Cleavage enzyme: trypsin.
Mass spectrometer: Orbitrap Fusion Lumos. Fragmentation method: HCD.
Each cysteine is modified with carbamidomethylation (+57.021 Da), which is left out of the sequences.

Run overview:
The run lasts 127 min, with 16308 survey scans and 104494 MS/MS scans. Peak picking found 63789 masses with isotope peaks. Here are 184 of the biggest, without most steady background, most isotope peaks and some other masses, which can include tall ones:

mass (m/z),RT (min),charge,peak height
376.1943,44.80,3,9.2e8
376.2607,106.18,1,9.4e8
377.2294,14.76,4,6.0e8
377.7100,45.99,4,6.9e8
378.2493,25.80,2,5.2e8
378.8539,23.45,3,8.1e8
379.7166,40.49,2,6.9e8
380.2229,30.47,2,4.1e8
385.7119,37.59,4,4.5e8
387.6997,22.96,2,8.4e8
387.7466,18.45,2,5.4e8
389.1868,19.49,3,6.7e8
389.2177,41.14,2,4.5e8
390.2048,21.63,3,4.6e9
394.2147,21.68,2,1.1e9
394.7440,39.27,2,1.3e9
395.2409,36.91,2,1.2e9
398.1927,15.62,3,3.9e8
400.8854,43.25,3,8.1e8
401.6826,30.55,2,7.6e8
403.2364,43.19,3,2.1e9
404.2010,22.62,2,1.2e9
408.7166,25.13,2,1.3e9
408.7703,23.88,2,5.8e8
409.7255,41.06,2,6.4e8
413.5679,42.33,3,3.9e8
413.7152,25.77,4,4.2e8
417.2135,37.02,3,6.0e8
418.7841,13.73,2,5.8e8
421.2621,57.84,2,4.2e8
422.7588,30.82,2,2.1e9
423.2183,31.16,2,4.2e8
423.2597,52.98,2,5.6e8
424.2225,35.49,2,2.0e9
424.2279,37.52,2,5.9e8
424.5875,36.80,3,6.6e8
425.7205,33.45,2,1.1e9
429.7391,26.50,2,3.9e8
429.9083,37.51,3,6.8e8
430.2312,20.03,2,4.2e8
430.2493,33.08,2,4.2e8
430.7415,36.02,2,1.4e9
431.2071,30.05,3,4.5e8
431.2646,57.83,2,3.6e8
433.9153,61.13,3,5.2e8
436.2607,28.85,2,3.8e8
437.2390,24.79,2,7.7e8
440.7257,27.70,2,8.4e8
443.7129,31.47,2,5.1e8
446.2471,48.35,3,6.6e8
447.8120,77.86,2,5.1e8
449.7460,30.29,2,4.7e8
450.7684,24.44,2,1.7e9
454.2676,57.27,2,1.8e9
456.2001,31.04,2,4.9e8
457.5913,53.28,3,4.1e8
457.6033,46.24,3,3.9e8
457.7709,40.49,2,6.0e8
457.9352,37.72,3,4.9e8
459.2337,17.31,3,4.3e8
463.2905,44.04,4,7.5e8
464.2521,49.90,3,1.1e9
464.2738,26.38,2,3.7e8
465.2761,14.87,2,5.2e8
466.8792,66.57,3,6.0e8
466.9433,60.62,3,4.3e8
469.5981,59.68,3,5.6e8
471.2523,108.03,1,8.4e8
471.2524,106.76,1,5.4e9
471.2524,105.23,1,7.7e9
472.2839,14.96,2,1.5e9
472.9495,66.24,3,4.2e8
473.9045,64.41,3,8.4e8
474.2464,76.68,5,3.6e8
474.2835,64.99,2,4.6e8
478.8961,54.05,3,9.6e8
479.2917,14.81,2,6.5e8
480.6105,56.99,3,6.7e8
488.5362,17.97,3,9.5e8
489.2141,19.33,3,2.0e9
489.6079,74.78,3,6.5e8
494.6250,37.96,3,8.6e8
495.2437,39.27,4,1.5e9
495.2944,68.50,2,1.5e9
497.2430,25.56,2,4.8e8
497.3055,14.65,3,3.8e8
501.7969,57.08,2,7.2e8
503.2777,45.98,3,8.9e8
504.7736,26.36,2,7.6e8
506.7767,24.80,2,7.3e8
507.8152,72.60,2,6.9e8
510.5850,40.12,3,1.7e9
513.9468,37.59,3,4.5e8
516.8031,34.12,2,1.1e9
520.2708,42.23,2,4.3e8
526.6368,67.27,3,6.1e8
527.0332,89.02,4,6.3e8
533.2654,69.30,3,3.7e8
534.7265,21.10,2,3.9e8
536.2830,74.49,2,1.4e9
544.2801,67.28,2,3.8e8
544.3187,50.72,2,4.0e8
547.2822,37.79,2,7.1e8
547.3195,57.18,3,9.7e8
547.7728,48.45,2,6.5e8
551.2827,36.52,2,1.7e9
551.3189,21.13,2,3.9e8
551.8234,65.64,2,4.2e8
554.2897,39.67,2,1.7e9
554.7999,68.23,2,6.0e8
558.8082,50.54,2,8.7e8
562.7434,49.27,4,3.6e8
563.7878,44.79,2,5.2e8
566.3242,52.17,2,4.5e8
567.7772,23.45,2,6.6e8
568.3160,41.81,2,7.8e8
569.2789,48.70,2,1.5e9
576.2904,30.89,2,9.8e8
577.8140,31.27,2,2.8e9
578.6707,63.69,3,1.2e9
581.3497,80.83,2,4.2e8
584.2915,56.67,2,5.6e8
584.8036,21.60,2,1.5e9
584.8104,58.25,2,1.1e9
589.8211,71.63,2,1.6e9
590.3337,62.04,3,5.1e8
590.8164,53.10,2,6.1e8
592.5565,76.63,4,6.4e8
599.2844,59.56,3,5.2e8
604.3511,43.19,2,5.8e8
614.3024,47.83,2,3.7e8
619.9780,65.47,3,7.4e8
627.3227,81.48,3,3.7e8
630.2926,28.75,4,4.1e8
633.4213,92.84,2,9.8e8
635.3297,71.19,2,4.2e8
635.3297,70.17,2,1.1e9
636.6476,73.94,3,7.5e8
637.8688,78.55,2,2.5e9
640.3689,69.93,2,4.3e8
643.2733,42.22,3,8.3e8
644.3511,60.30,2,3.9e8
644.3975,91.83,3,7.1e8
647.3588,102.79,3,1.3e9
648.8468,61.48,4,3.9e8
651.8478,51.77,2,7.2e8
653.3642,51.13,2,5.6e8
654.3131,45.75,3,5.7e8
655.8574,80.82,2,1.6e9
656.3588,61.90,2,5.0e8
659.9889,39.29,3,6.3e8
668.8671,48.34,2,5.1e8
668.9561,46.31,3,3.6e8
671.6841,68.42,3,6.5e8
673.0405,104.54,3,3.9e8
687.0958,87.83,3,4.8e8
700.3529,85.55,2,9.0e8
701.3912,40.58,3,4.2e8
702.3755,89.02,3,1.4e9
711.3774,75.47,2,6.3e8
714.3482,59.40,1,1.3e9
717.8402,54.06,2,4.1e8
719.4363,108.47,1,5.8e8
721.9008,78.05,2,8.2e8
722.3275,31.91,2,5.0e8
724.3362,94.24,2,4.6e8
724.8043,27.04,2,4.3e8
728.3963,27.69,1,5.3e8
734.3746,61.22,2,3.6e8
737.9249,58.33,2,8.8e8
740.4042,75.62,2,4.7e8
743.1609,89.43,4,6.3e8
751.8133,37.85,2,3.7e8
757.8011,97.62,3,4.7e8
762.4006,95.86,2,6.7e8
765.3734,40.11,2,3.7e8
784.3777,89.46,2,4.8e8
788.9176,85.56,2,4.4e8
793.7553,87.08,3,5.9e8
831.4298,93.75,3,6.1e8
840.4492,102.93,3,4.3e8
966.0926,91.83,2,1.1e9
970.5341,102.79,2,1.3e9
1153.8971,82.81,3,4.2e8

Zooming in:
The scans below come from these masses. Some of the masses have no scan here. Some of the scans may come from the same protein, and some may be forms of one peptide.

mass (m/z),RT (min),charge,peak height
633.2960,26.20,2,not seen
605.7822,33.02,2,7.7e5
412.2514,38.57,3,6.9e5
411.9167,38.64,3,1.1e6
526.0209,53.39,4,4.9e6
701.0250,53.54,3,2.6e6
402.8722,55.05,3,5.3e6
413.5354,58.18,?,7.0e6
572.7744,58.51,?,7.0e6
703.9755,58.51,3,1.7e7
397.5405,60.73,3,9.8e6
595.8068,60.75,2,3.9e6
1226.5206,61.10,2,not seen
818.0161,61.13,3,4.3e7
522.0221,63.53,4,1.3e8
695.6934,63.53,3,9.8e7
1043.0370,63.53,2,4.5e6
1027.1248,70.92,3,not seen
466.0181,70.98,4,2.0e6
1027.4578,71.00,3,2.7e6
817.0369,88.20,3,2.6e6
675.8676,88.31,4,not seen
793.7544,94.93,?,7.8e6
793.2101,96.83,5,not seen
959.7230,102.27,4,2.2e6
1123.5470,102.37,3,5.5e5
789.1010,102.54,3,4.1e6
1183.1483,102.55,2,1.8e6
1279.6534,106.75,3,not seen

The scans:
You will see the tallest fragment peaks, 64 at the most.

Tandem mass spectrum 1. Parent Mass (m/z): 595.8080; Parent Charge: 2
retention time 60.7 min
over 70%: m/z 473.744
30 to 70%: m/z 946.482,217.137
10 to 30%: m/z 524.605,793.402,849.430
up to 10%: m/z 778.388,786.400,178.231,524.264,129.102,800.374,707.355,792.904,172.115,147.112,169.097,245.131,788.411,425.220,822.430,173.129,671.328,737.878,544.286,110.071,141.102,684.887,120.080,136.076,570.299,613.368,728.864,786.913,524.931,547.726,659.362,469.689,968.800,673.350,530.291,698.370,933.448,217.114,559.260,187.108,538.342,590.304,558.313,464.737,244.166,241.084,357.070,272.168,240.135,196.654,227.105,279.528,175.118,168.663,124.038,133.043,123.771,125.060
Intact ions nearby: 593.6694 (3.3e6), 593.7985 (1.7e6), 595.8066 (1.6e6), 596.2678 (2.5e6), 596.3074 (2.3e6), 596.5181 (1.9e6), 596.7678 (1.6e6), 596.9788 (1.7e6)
Proposed peptide: MIPAAHFFEK
Chance of being right: 0.99
What each peak is: y8++ (473.744); y8 (946.482); a2 (217.137); y7 (849.430); y6 (778.388); internal-PAAHF (524.264); y1-H2O (129.102); y5 (707.355); y1 (147.112); internal-PA (169.097); b2 (245.131); y7++ (425.220); internal-PAAHFF (671.328); immonium H (110.071); internal-PA-CO (141.102); immonium F (120.080); y4 (570.299); y9++ (530.291); y8-H2O++ (464.737); internal-PAA (240.135)

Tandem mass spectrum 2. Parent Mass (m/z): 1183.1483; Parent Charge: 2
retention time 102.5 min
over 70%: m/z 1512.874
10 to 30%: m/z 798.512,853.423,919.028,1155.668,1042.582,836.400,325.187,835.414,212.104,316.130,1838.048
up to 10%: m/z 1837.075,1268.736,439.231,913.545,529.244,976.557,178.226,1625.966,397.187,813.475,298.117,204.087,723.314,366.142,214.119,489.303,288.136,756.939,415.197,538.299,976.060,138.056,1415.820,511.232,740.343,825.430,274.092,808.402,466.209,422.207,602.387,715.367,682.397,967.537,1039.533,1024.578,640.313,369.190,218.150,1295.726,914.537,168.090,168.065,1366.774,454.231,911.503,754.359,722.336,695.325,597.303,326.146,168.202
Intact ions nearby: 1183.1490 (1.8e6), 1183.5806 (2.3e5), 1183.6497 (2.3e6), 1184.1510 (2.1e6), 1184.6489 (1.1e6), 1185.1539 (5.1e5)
Proposed peptide: EWVNPNLPFLLEDPVLSAIAK
Chance of being right: 0.99
What each peak is: y14 (1512.874); y8 (798.512); b7 (853.423); y17++ (919.028); y11 (1155.668); y10 (1042.582); b7-NH3 (836.400); internal-PNL (325.187); b7-H2O (835.414); internal-NP (212.104); b2 (316.130); y17 (1837.075); y12 (1268.736); internal-NPNL (439.231); y9 (913.545); b4 (529.244); y18++ M+1 (976.557); y15 (1625.966); b3-H2O (397.187); y15++ (813.475); b2-H2O (298.117); b6-NH3 (723.314); internal-VN (214.119); y5 (489.303); a2 (288.136); y14++ (756.939); b3 (415.197); y18++ (976.060); y13 (1415.820); b4-H2O (511.232); b6 (740.343); a7 (825.430); y6 (602.387); internal-PFLLED (715.367); internal-PNLPFL (682.397); y18-NH3++ (967.537); y10-H2O (1024.578); y2 (218.150); b6-H2O (722.336); internal-NPN (326.146)

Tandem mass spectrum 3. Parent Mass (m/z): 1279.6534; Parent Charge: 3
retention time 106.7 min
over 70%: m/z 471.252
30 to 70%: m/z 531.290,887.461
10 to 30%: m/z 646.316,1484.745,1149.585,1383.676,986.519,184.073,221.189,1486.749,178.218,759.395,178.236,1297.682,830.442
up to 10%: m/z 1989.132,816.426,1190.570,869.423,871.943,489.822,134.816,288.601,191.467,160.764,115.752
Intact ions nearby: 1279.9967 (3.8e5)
Proposed peptide: TLSETWSVASGAVFSPVALFSTLTSFYVGALDPTASR with an M+1 precursor
Chance of being right: 0.90
What each peak is: y5 (531.290); y9 (887.461); y6 (646.316); y14 (1484.745); y11 (1149.585); y13 (1383.676); y10 (986.519); y7 (759.395); y8 (830.442); b12 (1190.570)

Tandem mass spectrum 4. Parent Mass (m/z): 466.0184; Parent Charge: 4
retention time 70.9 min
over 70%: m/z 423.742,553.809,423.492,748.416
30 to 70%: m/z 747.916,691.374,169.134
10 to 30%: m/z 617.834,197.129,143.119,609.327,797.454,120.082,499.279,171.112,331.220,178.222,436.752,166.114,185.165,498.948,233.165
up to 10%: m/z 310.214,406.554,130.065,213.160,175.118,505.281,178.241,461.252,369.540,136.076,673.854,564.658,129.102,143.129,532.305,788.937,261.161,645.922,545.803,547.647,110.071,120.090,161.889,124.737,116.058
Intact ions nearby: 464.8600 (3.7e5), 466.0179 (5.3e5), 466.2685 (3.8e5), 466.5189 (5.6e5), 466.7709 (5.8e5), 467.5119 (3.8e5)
Proposed peptide: VAPVLFQPHLEALDRR
Chance of being right: 0.99
What each peak is: y14++++ M+1 (423.742); y9++ (553.809); y14++++ (423.492); y12++ M+1 (748.416); y12++ (747.916); y11++ (691.374); internal-PV-CO (169.134); y10++ (617.834); internal-PV (197.129); a2 (143.119); y10-NH3++ (609.327); y13++ (797.454); immonium F (120.082); y12+++ M+1 (499.279); b2 (171.112); y2 (331.220); y7++ (436.752); y2++ (166.114); internal-VL-CO (185.165); y12+++ (498.948); internal-LF-CO (233.165); internal-PVL (310.214); internal-VL (213.160); y1 (175.118); y8++ (505.281); y11+++ (461.252); y9+++ (369.540); y13-NH3++ (788.937); internal-LF (261.161); immonium H (110.071)

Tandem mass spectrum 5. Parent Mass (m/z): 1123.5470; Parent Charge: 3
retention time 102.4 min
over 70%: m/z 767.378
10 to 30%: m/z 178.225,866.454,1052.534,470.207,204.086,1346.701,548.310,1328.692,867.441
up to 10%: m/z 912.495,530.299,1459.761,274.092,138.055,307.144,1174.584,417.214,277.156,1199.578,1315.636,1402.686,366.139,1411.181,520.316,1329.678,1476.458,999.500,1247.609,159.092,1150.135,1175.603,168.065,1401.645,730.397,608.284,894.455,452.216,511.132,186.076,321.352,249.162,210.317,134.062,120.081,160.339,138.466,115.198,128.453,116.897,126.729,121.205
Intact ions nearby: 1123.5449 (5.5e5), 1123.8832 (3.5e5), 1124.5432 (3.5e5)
Proposed peptide: IYLGTPPQEFTVLFDTGSSDFWVPSIYCK with an M+1 precursor
Chance of being right: 0.90
What each peak is: y6 (767.378); y7 (866.454); y8 (1052.534); y3 (470.207); b12 (1346.701); b5 (548.310); b12-H2O (1328.692); b5-H2O (530.299); b13 (1459.761); y2 (307.144); b2 (277.156); y9 (1199.578); a5 (520.316); b12-NH3 (1329.678); b9 (999.500); b11 (1247.609); immonium W (159.092); y11 (1401.645); internal-PPQE (452.216); a2 (249.162); immonium F (120.081)

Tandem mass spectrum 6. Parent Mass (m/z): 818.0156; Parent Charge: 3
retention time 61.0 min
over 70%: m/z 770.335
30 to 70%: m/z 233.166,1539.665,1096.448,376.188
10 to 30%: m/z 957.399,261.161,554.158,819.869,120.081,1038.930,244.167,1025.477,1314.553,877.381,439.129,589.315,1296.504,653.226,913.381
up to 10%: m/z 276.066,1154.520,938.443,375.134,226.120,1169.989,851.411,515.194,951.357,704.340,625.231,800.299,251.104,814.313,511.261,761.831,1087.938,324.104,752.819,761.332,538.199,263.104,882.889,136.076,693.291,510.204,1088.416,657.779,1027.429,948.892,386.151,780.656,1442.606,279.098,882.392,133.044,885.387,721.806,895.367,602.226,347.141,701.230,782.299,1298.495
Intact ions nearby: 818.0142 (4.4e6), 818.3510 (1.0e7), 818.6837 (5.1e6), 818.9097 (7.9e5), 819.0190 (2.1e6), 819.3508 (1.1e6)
Proposed peptide: LFDYCDVPQCESSFDCGKPK
Chance of being right: 0.99
What each peak is: y13++ (770.335); a2 (233.166); y13 (1539.665); y18++ (1096.448); b3 (376.188); y16++ (957.399); b2 (261.161); internal-DYCD (554.158); y14++ (819.869); immonium F (120.081); y17++ (1038.930); y2 (244.167); y9 (1025.477); y11 (1314.553); y15++ (877.381); internal-DYC (439.129); y5 (589.315); b7 (913.381); internal-CD (276.066); y10 (1154.520); y8 (938.443); internal-CDV (375.134); internal-PQ (226.120); y19++ (1169.989); y7 (851.411); internal-PQCE (515.194); y6 (704.340); internal-DY-CO (251.104); b6 (814.313); y13-H2O++ M+1 (761.831); y18-NH3++ (1087.938); internal-YC (324.104); y13-H2O++ (761.332); internal-YCDV (538.199); internal-FD (263.104); immonium Y (136.076); y11++ (657.779); y16-NH3++ (948.892); internal-PQC (386.151); y12 (1442.606); internal-DY (279.098); immonium C(cam) (133.044); a7 (885.387); y12++ (721.806); b7-H2O (895.367); internal-PQCES (602.226)

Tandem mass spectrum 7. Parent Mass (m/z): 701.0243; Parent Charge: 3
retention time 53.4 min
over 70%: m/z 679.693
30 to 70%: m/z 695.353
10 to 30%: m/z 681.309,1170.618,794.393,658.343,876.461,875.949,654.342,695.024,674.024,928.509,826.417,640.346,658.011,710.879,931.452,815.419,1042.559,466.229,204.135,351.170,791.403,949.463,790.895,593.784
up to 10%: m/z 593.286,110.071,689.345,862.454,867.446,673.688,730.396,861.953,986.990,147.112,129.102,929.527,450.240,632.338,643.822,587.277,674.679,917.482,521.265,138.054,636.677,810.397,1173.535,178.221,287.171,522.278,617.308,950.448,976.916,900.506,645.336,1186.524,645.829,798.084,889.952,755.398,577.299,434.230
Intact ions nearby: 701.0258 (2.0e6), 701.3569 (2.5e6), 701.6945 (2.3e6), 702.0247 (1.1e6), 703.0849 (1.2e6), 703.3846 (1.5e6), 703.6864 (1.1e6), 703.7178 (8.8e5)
Proposed peptide: ELRESSLLNQHICAVM[Oxidation]GK
Chance of being right: 0.99
What each peak is: precursor-CH4SO+++ (679.693); precursor-NH3+++ (695.353); y6 (681.309); b10 (1170.618); y7 (794.393); y17+++ M+1 (658.343); b15++ (875.949); b11++ (654.342); precursor-H2O+++ (695.024); b8 (928.509); b14++ (826.417); y17+++ (658.011); b12++ (710.879); y8 (931.452); b7 (815.419); b9 (1042.559); y8++ (466.229); y2 (204.135); y3 (351.170); b13++ M+1 (791.403); b16++ (949.463); b13++ (790.895); immonium H (110.071); b15-NH3++ (867.446); y7-CH4SO (730.396); y1 (147.112); y1-H2O (129.102); y4 (450.240); y11++ (643.822); y10++ (587.277); y10 (1173.535); y3-CH4SO (287.171); y6-CH4SO (617.308); b11-H2O++ (645.336); b11-NH3++ (645.829); b10-NH3++ (577.299); y8-CH4SO++ (434.230)

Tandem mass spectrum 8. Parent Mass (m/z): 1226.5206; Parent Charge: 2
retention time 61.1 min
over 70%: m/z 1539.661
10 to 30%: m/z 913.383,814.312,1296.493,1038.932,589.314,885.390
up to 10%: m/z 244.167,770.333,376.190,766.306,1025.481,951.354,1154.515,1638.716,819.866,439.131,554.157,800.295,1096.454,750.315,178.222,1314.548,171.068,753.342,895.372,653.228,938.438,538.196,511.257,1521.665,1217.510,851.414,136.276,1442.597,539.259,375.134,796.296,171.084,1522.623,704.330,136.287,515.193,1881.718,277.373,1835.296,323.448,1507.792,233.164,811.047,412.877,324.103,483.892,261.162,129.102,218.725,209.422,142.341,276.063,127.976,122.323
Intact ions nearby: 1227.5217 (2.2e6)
Same neutral mass as scan 6, in a different charge state and at about the same time. Shared peaks include that scan's y10, y11, y12, y13, y13++, y14++, y17++ and y18++.
Proposed peptide: LFDYCDVPQCESSFDCGKPK
Chance of being right: 0.99
What each peak is: y13 (1539.661); b7 (913.383); b6 (814.312); y17++ (1038.932); y5 (589.314); a7 (885.390); y2 (244.167); y13++ (770.333); b3 (376.190); y9 (1025.481); y10 (1154.515); y14 (1638.716); y14++ (819.866); internal-DYC (439.131); internal-DYCD (554.157); y18++ (1096.454); y11 (1314.548); b7-H2O (895.372); y8 (938.438); internal-YCDV (538.196); a4 (511.257); y13-H2O (1521.665); precursor-H2O++ (1217.510); y7 (851.414); y12 (1442.597); b4 (539.259); internal-CDV (375.134); b6-H2O (796.296); y13-NH3 (1522.623); y6 (704.330); internal-PQCE (515.193); a2 (233.164); internal-YC (324.103); b2 (261.162); y1-H2O (129.102)

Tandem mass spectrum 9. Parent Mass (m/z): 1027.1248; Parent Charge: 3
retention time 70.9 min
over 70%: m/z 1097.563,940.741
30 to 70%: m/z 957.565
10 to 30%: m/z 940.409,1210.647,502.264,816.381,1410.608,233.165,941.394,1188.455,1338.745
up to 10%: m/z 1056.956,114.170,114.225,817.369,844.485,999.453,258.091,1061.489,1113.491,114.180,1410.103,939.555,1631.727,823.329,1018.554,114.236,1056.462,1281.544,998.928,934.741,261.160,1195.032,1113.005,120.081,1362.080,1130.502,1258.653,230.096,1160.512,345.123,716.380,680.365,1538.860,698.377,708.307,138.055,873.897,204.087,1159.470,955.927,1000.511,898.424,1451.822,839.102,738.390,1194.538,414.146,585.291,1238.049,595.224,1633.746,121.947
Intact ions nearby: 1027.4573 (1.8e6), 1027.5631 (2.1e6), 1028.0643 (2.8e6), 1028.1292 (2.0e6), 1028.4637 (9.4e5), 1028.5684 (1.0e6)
Proposed peptide: FLPCSSYLDSYDPSTGEVYCHVPNSGK
Chance of being right: 0.99
What each peak is: y25+++ M+1 (940.741); y25+++ (940.409); y5 (502.264); y15++ (816.381); y25++ M+1 (1410.608); a2 (233.165); y19++ M+1 (1056.956); y9 (1061.489); y25++ (1410.103); y19++ (1056.462); y23++ (1281.544); y18++ (998.928); b2 (261.160); y21++ M+1 (1195.032); y20++ (1113.005); immonium F (120.081); y16++ (873.897); y8 (898.424); y7 (738.390); y21++ (1194.538); y22++ (1238.049)
Probably co-isolated: VSESLSLKLPPNVVEESAR/2 at m/z 1027.57, with b8 (844.485); b9 (957.565); y9 (1000.511); y10 (1097.563); y11 (1210.647); y12 (1338.745); y13 (1451.822); y14 (1538.860)

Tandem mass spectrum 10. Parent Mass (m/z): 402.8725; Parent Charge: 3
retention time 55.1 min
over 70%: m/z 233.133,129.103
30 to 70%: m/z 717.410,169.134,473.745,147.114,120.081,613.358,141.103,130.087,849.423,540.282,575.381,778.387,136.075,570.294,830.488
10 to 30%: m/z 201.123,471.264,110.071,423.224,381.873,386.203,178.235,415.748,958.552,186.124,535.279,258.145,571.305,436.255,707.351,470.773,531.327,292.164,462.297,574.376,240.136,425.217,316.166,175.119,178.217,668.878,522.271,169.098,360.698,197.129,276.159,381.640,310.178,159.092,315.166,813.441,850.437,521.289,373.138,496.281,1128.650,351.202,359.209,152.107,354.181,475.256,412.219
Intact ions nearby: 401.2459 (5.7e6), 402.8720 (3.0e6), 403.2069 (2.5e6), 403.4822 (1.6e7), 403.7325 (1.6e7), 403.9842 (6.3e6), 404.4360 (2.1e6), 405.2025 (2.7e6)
Against scan 1, this peptide measures about 15.99 Da heavier. Shared peaks include that scan's y1, y4, y5, y6, y7, y7++ and y8++.
Proposed peptide: M[Oxidation]IPAAHFFEK
Chance of being right: 0.99
What each peak is: a2 (233.133); y1-H2O (129.103); y8++ (473.745); y1 (147.114); immonium F (120.081); y1-NH3 (130.087); y7 (849.423); y6 (778.387); y4 (570.294); immonium H (110.071); y3 (423.224); y2-H2O (258.145); b5-CH4SO (436.255); y5 (707.351); internal-PAA (240.136); y7++ (425.217); y8+++ (316.166); b2-CH4SO (197.129); y2 (276.159); y9-H2O++ (521.289); y5++ (354.181)
Probably co-isolated: AGKEPGLQIWRVEK/4 at m/z 403.48, with b4 (386.203); y4 (531.327); b6 (540.282); y5 (717.410); y6 (830.488); y7 (958.552); y9 (1128.650)

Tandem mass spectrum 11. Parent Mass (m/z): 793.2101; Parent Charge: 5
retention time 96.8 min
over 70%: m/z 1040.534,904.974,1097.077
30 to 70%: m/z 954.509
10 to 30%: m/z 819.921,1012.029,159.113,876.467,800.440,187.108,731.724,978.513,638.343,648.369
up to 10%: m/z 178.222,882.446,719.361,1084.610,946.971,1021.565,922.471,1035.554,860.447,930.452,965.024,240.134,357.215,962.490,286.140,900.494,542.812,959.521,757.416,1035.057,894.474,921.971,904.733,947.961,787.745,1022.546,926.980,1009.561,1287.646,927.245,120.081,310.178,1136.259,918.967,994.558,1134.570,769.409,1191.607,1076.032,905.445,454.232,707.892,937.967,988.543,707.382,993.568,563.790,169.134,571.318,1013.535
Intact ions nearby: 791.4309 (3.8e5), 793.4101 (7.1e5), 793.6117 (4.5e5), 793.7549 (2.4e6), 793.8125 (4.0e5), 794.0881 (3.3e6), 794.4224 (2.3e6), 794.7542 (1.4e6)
Proposed peptide: GSLAQVLCELKPHFDFLIESCQIGMVKPDPQIYK with an M+1 precursor
Chance of being right: 0.90
What each peak is: b17++ (978.513); y11++ (638.343); y5 (648.369); y15++ (882.446); y16++ (946.971); b16++ M+1 (922.471); b18++ M+1 (1035.554); y7 (860.447); b3-H2O (240.134); b18++ (1035.057); b16++ (921.971); immonium F (120.081); y2 (310.178); b20-NH3++ (1134.570); y16-H2O++ (937.967); y8 (988.543)

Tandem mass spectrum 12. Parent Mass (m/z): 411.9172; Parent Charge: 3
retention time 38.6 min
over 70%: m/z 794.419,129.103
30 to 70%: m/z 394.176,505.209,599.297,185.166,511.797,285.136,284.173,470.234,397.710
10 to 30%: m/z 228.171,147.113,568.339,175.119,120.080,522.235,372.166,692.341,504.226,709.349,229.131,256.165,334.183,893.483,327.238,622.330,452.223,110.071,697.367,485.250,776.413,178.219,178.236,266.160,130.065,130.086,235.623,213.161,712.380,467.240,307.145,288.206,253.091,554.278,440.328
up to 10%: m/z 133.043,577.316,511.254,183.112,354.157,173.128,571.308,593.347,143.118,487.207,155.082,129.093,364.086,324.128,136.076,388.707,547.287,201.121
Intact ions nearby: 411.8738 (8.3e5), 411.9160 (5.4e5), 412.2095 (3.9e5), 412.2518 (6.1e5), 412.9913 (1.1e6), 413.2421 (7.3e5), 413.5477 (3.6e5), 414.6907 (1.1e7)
Proposed peptide: LVKVPGGLADHK
Chance of being right: 0.99
What each peak is: y8 (794.419); y1-H2O (129.103); a2 (185.166); y2 (284.173); y4 (470.234); y8++ (397.710); y1 (147.113); y9 (893.483); internal-VKV (327.238); y6-H2O (622.330); y4-H2O (452.223); immonium H (110.071); y7 (697.367); y8-H2O (776.413); y2-H2O (266.160); y1-NH3 (130.086); y4++ (235.623); b2 (213.161); b4 (440.328); internal-PGGLAD (511.254); y8-H2O++ (388.707)

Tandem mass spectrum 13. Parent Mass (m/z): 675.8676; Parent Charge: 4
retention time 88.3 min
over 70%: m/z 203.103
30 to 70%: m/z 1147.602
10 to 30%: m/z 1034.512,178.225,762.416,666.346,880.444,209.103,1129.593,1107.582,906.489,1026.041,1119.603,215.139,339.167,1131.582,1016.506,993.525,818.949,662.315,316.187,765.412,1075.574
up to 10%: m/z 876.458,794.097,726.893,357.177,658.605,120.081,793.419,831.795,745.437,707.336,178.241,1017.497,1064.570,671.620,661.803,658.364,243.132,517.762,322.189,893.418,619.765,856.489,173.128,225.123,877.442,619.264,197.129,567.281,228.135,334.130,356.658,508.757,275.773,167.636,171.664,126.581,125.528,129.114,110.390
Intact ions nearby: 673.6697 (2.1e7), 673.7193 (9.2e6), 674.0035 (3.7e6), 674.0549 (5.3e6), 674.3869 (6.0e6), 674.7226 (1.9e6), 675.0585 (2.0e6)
Proposed peptide: AHITQVWDLIAGHEAPFGAELLRR
Chance of being right: 0.90
What each peak is: y14++ (762.416); b2 (209.103); y18++ (1026.041); y15++ (818.949); y19++ (1075.574); y13++ (726.893); immonium F (120.081); b9 (1064.570); precursor-NH3++++ (671.620); b3 (322.189); immonium R (129.114)

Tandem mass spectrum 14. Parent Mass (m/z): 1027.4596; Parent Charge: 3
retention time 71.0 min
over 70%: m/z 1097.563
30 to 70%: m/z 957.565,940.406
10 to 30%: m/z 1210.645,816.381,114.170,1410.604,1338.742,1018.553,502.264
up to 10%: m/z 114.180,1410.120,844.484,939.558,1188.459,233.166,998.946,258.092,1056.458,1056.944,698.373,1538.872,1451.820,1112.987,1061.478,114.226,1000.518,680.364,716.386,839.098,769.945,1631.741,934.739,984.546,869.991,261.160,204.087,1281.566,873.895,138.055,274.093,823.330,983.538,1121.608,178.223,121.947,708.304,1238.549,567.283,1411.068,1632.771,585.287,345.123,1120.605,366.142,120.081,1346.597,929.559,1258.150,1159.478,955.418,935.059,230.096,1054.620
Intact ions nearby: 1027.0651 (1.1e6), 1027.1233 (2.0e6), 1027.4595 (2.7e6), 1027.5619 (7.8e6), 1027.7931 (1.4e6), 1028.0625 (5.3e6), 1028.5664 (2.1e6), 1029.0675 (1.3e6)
Proposed peptide: FLPCSSYLDSYDPSTGEVYCHVPNSGK with an M+1 precursor
Chance of being right: 0.90
What each peak is: y25+++ (940.406); y15++ (816.381); y5 (502.264); y25++ (1410.120); a2 (233.166); y18++ (998.946); y19++ (1056.458); y20++ (1112.987); y9 (1061.478); y15 (1631.741); b2 (261.160); y23++ (1281.566); y16++ (873.895); immonium F (120.081); y12 (1346.597); y17++ (955.418)

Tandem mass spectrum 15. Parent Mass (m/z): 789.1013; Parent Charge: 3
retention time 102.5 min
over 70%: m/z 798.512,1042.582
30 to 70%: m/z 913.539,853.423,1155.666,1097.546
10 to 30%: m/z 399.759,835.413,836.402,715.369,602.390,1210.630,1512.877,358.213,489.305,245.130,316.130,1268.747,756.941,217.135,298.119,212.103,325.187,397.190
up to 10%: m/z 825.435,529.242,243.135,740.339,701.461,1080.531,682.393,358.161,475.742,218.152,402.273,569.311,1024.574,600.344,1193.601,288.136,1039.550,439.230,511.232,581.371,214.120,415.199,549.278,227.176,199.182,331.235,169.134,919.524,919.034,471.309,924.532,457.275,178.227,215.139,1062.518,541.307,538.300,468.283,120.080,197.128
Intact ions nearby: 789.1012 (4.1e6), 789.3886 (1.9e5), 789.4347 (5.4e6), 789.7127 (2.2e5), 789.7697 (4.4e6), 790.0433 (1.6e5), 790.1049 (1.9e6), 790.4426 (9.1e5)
The same neutral mass as scan 2, in a different charge state and at about the same time. Shared peaks include that scan's y8, y9, y10, y11, y12, y14, y14++ and y17++.
Proposed peptide: EWVNPNLPFLLEDPVLSAIAK
Chance of being right: 0.99
What each peak is: y8 (798.512); y10 (1042.582); y9 (913.539); b7 (853.423); y11 (1155.666); b9 (1097.546); y8++ (399.759); b7-H2O (835.413); b7-NH3 (836.402); internal-PFLLED (715.369); y6 (602.390); b10 (1210.630); y14 (1512.877); internal-LPF (358.213); y5 (489.305); internal-PF (245.130); b2 (316.130); y12 (1268.747); y14++ (756.941); internal-PF-CO (217.135); b2-H2O (298.119); internal-NP (212.103); internal-PNL (325.187); b3-H2O (397.190); b4 (529.242); internal-LE (243.135); b6 (740.339); y7 (701.461); internal-PNLPFL (682.393); internal-LED (358.161); y2 (218.152); y4 (402.273); internal-PNLPF (569.311); y10-H2O (1024.574); internal-PFLLE (600.344); b10-NH3 (1193.601); a2 (288.136); internal-NPNL (439.230); b4-H2O (511.232); internal-PVLSAI (581.371); internal-VN (214.120); b3 (415.199); internal-LL (227.176); internal-LL-CO (199.182); y3 (331.235); internal-PV-CO (169.134); y17++ (919.034); y9++ (457.275); internal-LE-CO (215.139); internal-PVLSA (468.283); immonium F (120.080); internal-PV (197.128)

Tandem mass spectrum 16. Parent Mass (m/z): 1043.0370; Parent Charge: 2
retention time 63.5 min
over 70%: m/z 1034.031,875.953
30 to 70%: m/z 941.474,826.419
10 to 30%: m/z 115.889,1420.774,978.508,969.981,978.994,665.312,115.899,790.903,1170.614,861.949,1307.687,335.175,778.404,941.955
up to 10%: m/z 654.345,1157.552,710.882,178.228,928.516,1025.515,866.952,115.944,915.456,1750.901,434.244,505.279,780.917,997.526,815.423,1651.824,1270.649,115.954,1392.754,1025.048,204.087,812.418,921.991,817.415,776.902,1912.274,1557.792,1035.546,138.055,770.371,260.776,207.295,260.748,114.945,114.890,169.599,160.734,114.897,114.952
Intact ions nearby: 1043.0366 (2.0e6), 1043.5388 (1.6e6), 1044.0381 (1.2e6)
Against scan 7, the neutral mass is about 15.99 Da lighter. Recurring here: scan 7's b7, b8, b10, b11++, b12++, b13++, b14++ and b15++. Moved by the same mass, divided by the ion's charge: scan 7's b16++ to 941.474, y3 to 335.175, y4 to 434.244, y6 to 665.312, y7 to 778.404.
Proposed peptide: ELRESSLLNQHICAVMGK
Chance of being right: 0.99
What each peak is: precursor-H2O++ (1034.031); b15++ (875.953); b16++ (941.474); b14++ (826.419); b12 (1420.774); y17++ (978.508); b17++ (969.981); y6 (665.312); b13++ (790.903); b10 (1170.614); b11 (1307.687); y3 (335.175); y7 (778.404); b11++ (654.345); y10 (1157.552); b12++ (710.882); b8 (928.516); b9-NH3 (1025.515); b15-H2O++ (866.952); y8 (915.456); b15 (1750.901); y4 (434.244); y5 (505.279); b7 (815.423); b14 (1651.824); y11 (1270.649); b14-H2O++ (817.415); y14 (1557.792)

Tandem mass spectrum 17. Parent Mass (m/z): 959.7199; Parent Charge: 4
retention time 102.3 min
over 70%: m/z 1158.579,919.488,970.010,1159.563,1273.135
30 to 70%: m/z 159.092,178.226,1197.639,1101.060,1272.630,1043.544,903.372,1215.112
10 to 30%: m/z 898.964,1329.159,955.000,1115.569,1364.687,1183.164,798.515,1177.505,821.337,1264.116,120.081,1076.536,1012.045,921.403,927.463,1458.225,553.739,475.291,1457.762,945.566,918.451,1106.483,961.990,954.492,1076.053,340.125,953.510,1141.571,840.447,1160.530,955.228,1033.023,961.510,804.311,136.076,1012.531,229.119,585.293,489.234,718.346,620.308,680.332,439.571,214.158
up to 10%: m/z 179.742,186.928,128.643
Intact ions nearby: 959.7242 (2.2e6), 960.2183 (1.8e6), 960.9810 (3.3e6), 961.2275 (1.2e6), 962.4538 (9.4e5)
Proposed peptide: ENNFGGAMVWAIDLDDFTGTFCNQGKFPLINTLK with an M+2 precursor
Chance of being right: 0.90
What each peak is: y20++ (1158.579); y16++ (919.488); y17++ (970.010); y31+++ (1159.563); y22++ M+1 (1273.135); immonium W (159.092); y19++ (1101.060); y22++ (1272.630); y18++ (1043.544); b9-NH3 (903.372); y21++ (1215.112); y23++ (1329.159); y24++ (1364.687); y7 (798.515); b11 (1177.505); b8 (821.337); y22-NH3++ (1264.116); immonium F (120.081); y4 (475.291); y8 (945.566); b10 (1106.483); b3-H2O (340.125); y14++ (840.447); y17-NH3++ (961.510); b8-NH3 (804.311); internal-ID (229.119)

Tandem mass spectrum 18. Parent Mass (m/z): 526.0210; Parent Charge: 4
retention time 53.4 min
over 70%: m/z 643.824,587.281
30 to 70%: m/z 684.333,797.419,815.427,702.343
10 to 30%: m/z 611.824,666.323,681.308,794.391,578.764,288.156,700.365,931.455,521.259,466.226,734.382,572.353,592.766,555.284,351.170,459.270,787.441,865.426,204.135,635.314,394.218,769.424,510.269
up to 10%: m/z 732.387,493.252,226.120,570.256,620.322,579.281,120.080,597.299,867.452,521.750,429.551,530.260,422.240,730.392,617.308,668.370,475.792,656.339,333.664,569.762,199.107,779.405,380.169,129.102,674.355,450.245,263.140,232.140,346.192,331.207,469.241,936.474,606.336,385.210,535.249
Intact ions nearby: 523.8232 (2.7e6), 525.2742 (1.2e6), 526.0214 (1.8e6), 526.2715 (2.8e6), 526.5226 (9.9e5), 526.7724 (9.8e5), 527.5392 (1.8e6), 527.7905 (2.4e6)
Same neutral mass as scan 7, in a different charge state and at about the same time. The peaks in common include that scan's y2, y3, y6, y7, y8, y8++, y10++ and y11++.
Proposed peptide: ELRESSLLNQHICAVM[Oxidation]GK
Chance of being right: 0.99
What each peak is: y11++ (643.824); y10++ (587.281); b6-H2O (684.333); b7-H2O (797.419); b7 (815.427); b6 (702.343); y11-CH4SO++ (611.824); y6 (681.308); y7 (794.391); y10-NH3++ (578.764); internal-SSL (288.156); y12++ (700.365); y8 (931.455); y8++ (466.226); y10-CH4SO++ (555.284); y3 (351.170); y2 (204.135); y11-NH3++ (635.314); b4-H2O (510.269); internal-LNQH (493.252); y16+++ (620.322); b5-H2O (597.299); y8-CH4SO (867.452); y9-NH3++ (521.750); y11+++ (429.551); y9++ (530.260); y7-CH4SO (730.392); y6-CH4SO (617.308); y12-CH4SO++ (668.370); internal-NQH (380.169); y1-H2O (129.102)

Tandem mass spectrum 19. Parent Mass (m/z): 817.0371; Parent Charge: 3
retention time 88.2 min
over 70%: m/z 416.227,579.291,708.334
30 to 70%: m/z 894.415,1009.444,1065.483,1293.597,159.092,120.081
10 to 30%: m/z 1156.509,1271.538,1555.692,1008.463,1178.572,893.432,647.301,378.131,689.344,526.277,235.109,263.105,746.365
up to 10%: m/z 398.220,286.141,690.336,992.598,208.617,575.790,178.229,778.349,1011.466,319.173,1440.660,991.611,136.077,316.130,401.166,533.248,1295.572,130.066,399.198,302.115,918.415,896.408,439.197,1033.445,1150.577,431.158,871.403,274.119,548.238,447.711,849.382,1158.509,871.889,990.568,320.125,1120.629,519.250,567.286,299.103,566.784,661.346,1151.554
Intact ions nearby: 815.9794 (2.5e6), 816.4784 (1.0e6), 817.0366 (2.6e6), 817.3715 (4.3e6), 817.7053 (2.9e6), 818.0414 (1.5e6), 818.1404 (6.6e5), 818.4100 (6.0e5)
Proposed peptide: FLHQYGFDGLDFDWEYPGSR
Chance of being right: 0.99
What each peak is: y4 (416.227); y5 (579.291); y6 (708.334); y7 (894.415); y8 (1009.444); b9 (1065.483); b11 (1293.597); immonium W (159.092); immonium F (120.081); y9 (1156.509); y10 (1271.538); b13 (1555.692); b8 (1008.463); b10 (1178.572); b7 (893.432); b11++ (647.301); internal-DFD (378.131); b5 (689.344); b4 (526.277); internal-FD-CO (235.109); internal-FD (263.105); b6 (746.365); b3 (398.220); internal-DGL (286.141); y4++ (208.617); b13++ (778.349); y3 (319.173); b12 (1440.660); immonium Y (136.077); internal-WE (316.130); internal-DGLD (401.166); b9++ (533.248); y4-NH3 (399.198); internal-DW (302.115); y7-NH3++ (439.197); a10 (1150.577); internal-DWE (431.158); internal-DW-CO (274.119); y7++ (447.711); internal-GFD (320.125); a5 (661.346)

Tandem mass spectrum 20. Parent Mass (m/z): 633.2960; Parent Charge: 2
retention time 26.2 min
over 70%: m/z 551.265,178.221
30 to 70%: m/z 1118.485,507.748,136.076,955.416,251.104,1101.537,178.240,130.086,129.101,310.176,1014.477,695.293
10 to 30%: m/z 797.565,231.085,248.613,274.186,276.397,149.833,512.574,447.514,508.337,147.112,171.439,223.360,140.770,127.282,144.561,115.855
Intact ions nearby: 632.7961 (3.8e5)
Proposed peptide: YSCQRPYYK with an M+1 precursor
Chance of being right: 0.99
What each peak is: y8++ (551.265); b8 (1118.485); y7++ (507.748); immonium Y (136.076); b7 (955.416); b2 (251.104); y1-NH3 (130.086); y1-H2O (129.101); y2 (310.176); y7 (1014.477); b5 (695.293); y1 (147.112)

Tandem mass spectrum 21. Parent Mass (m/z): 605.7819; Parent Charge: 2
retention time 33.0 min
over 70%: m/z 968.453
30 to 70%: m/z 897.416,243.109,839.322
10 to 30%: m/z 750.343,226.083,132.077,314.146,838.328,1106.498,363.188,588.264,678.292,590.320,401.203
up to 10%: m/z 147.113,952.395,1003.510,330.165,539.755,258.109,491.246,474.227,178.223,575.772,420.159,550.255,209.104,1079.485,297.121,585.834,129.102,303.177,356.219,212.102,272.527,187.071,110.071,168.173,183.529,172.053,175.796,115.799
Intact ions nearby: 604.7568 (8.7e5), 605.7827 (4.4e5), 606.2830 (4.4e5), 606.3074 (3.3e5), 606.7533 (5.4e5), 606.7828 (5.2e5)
Proposed peptide: NQAFCVQSEK
Chance of being right: 0.99
What each peak is: y8 (968.453); y7 (897.416); b2 (243.109); y6 (750.343); b2-NH3 (226.083); b3 (314.146); y3 (363.188); y5 (590.320); y1 (147.113); y9-H2O++ (539.755); y4 (491.246); y9-NH3 (1079.485); b3-NH3 (297.121); y1-H2O (129.102)

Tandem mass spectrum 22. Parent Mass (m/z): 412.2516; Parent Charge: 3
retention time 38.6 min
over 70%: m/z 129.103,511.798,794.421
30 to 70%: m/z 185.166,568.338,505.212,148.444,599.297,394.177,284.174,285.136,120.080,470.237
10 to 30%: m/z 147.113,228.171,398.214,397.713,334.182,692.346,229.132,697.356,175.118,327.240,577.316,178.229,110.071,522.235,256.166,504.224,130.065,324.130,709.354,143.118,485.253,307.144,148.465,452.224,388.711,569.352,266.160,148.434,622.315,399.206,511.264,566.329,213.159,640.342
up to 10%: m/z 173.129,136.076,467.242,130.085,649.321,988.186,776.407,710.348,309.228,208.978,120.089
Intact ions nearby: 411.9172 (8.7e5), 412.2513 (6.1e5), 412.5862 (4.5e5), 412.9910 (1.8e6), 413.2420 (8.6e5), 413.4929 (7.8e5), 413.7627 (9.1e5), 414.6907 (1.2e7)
Proposed peptide: LVKVPGGLADHK with an M+1 precursor
Chance of being right: 0.99
What each peak is: y1-H2O (129.103); y8 (794.421); a2 (185.166); y2 (284.174); y4 (470.237); y1 (147.113); y8++ M+1 (398.214); y8++ (397.713); y7 (697.356); internal-VKV (327.240); immonium H (110.071); internal-ADH (324.130); y4-H2O (452.224); y8-H2O++ (388.711); y2-H2O (266.160); y3 (399.206); b2 (213.159); y6 (640.342); y1-NH3 (130.085); y8-H2O (776.407)

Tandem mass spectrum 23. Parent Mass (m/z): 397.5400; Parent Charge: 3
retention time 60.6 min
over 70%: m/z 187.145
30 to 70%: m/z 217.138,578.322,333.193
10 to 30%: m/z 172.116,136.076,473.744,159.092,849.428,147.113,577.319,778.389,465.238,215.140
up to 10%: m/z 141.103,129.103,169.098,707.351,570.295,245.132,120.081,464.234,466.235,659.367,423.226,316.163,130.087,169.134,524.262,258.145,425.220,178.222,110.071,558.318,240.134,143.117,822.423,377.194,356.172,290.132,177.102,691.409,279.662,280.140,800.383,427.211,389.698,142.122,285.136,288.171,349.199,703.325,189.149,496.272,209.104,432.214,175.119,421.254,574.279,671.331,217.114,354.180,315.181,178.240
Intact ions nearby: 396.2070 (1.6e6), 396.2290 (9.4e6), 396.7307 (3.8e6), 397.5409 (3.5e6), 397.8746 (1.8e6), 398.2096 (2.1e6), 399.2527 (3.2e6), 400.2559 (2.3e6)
The same neutral mass as scan 1, at another charge and at about the same time. The peaks in common include that scan's b2, y1, y4, y5, y6, y7, y7++ and y8++.
Proposed peptide: MIPAAHFFEK
Chance of being right: 0.99
What each peak is: a2 (217.138); y8++ (473.744); y7 (849.428); y1 (147.113); y6 (778.389); y1-H2O (129.103); y5 (707.351); y4 (570.295); b2 (245.132); immonium F (120.081); y3 (423.226); y8+++ (316.163); y1-NH3 (130.087); internal-PAAHF (524.262); y2-H2O (258.145); y7++ (425.220); immonium H (110.071); internal-PAA (240.134); internal-PAAH (377.194); internal-AHF (356.172); internal-AAH (280.140); internal-AAHF (427.211); y6++ (389.698); internal-PAAHFF (671.331); y5++ (354.180)
Probably co-isolated: YGFYTHVFR/3 at m/z 397.20, with y1 (175.119); y3 (421.254); y4 (558.318); y5 (659.367); y6 (822.423)

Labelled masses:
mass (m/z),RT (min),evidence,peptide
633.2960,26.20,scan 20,YSCQRPYYK with an M+1 precursor
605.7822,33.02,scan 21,NQAFCVQSEK
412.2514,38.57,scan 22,LVKVPGGLADHK with an M+1 precursor
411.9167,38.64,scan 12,LVKVPGGLADHK
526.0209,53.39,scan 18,ELRESSLLNQHICAVM[Oxidation]GK
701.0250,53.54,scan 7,ELRESSLLNQHICAVM[Oxidation]GK
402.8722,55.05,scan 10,M[Oxidation]IPAAHFFEK
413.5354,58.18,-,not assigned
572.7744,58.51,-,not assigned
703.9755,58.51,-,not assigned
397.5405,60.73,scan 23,MIPAAHFFEK
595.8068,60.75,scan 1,MIPAAHFFEK
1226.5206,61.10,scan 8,LFDYCDVPQCESSFDCGKPK
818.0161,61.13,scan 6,LFDYCDVPQCESSFDCGKPK
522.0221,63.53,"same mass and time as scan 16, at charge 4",ELRESSLLNQHICAVMGK
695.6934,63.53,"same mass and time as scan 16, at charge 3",ELRESSLLNQHICAVMGK
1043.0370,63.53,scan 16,ELRESSLLNQHICAVMGK
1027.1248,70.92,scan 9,FLPCSSYLDSYDPSTGEVYCHVPNSGK
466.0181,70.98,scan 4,VAPVLFQPHLEALDRR
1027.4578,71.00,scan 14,FLPCSSYLDSYDPSTGEVYCHVPNSGK with an M+1 precursor
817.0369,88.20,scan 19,FLHQYGFDGLDFDWEYPGSR
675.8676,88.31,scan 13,AHITQVWDLIAGHEAPFGAELLRR
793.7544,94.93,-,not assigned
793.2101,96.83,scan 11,GSLAQVLCELKPHFDFLIESCQIGMVKPDPQIYK with an M+1 precursor
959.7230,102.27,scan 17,ENNFGGAMVWAIDLDDFTGTFCNQGKFPLINTLK with an M+2 precursor
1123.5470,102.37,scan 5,IYLGTPPQEFTVLFDTGSSDFWVPSIYCK with an M+1 precursor
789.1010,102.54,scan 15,EWVNPNLPFLLEDPVLSAIAK
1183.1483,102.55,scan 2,EWVNPNLPFLLEDPVLSAIAK
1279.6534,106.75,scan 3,TLSETWSVASGAVFSPVALFSTLTSFYVGALDPTASR with an M+1 precursor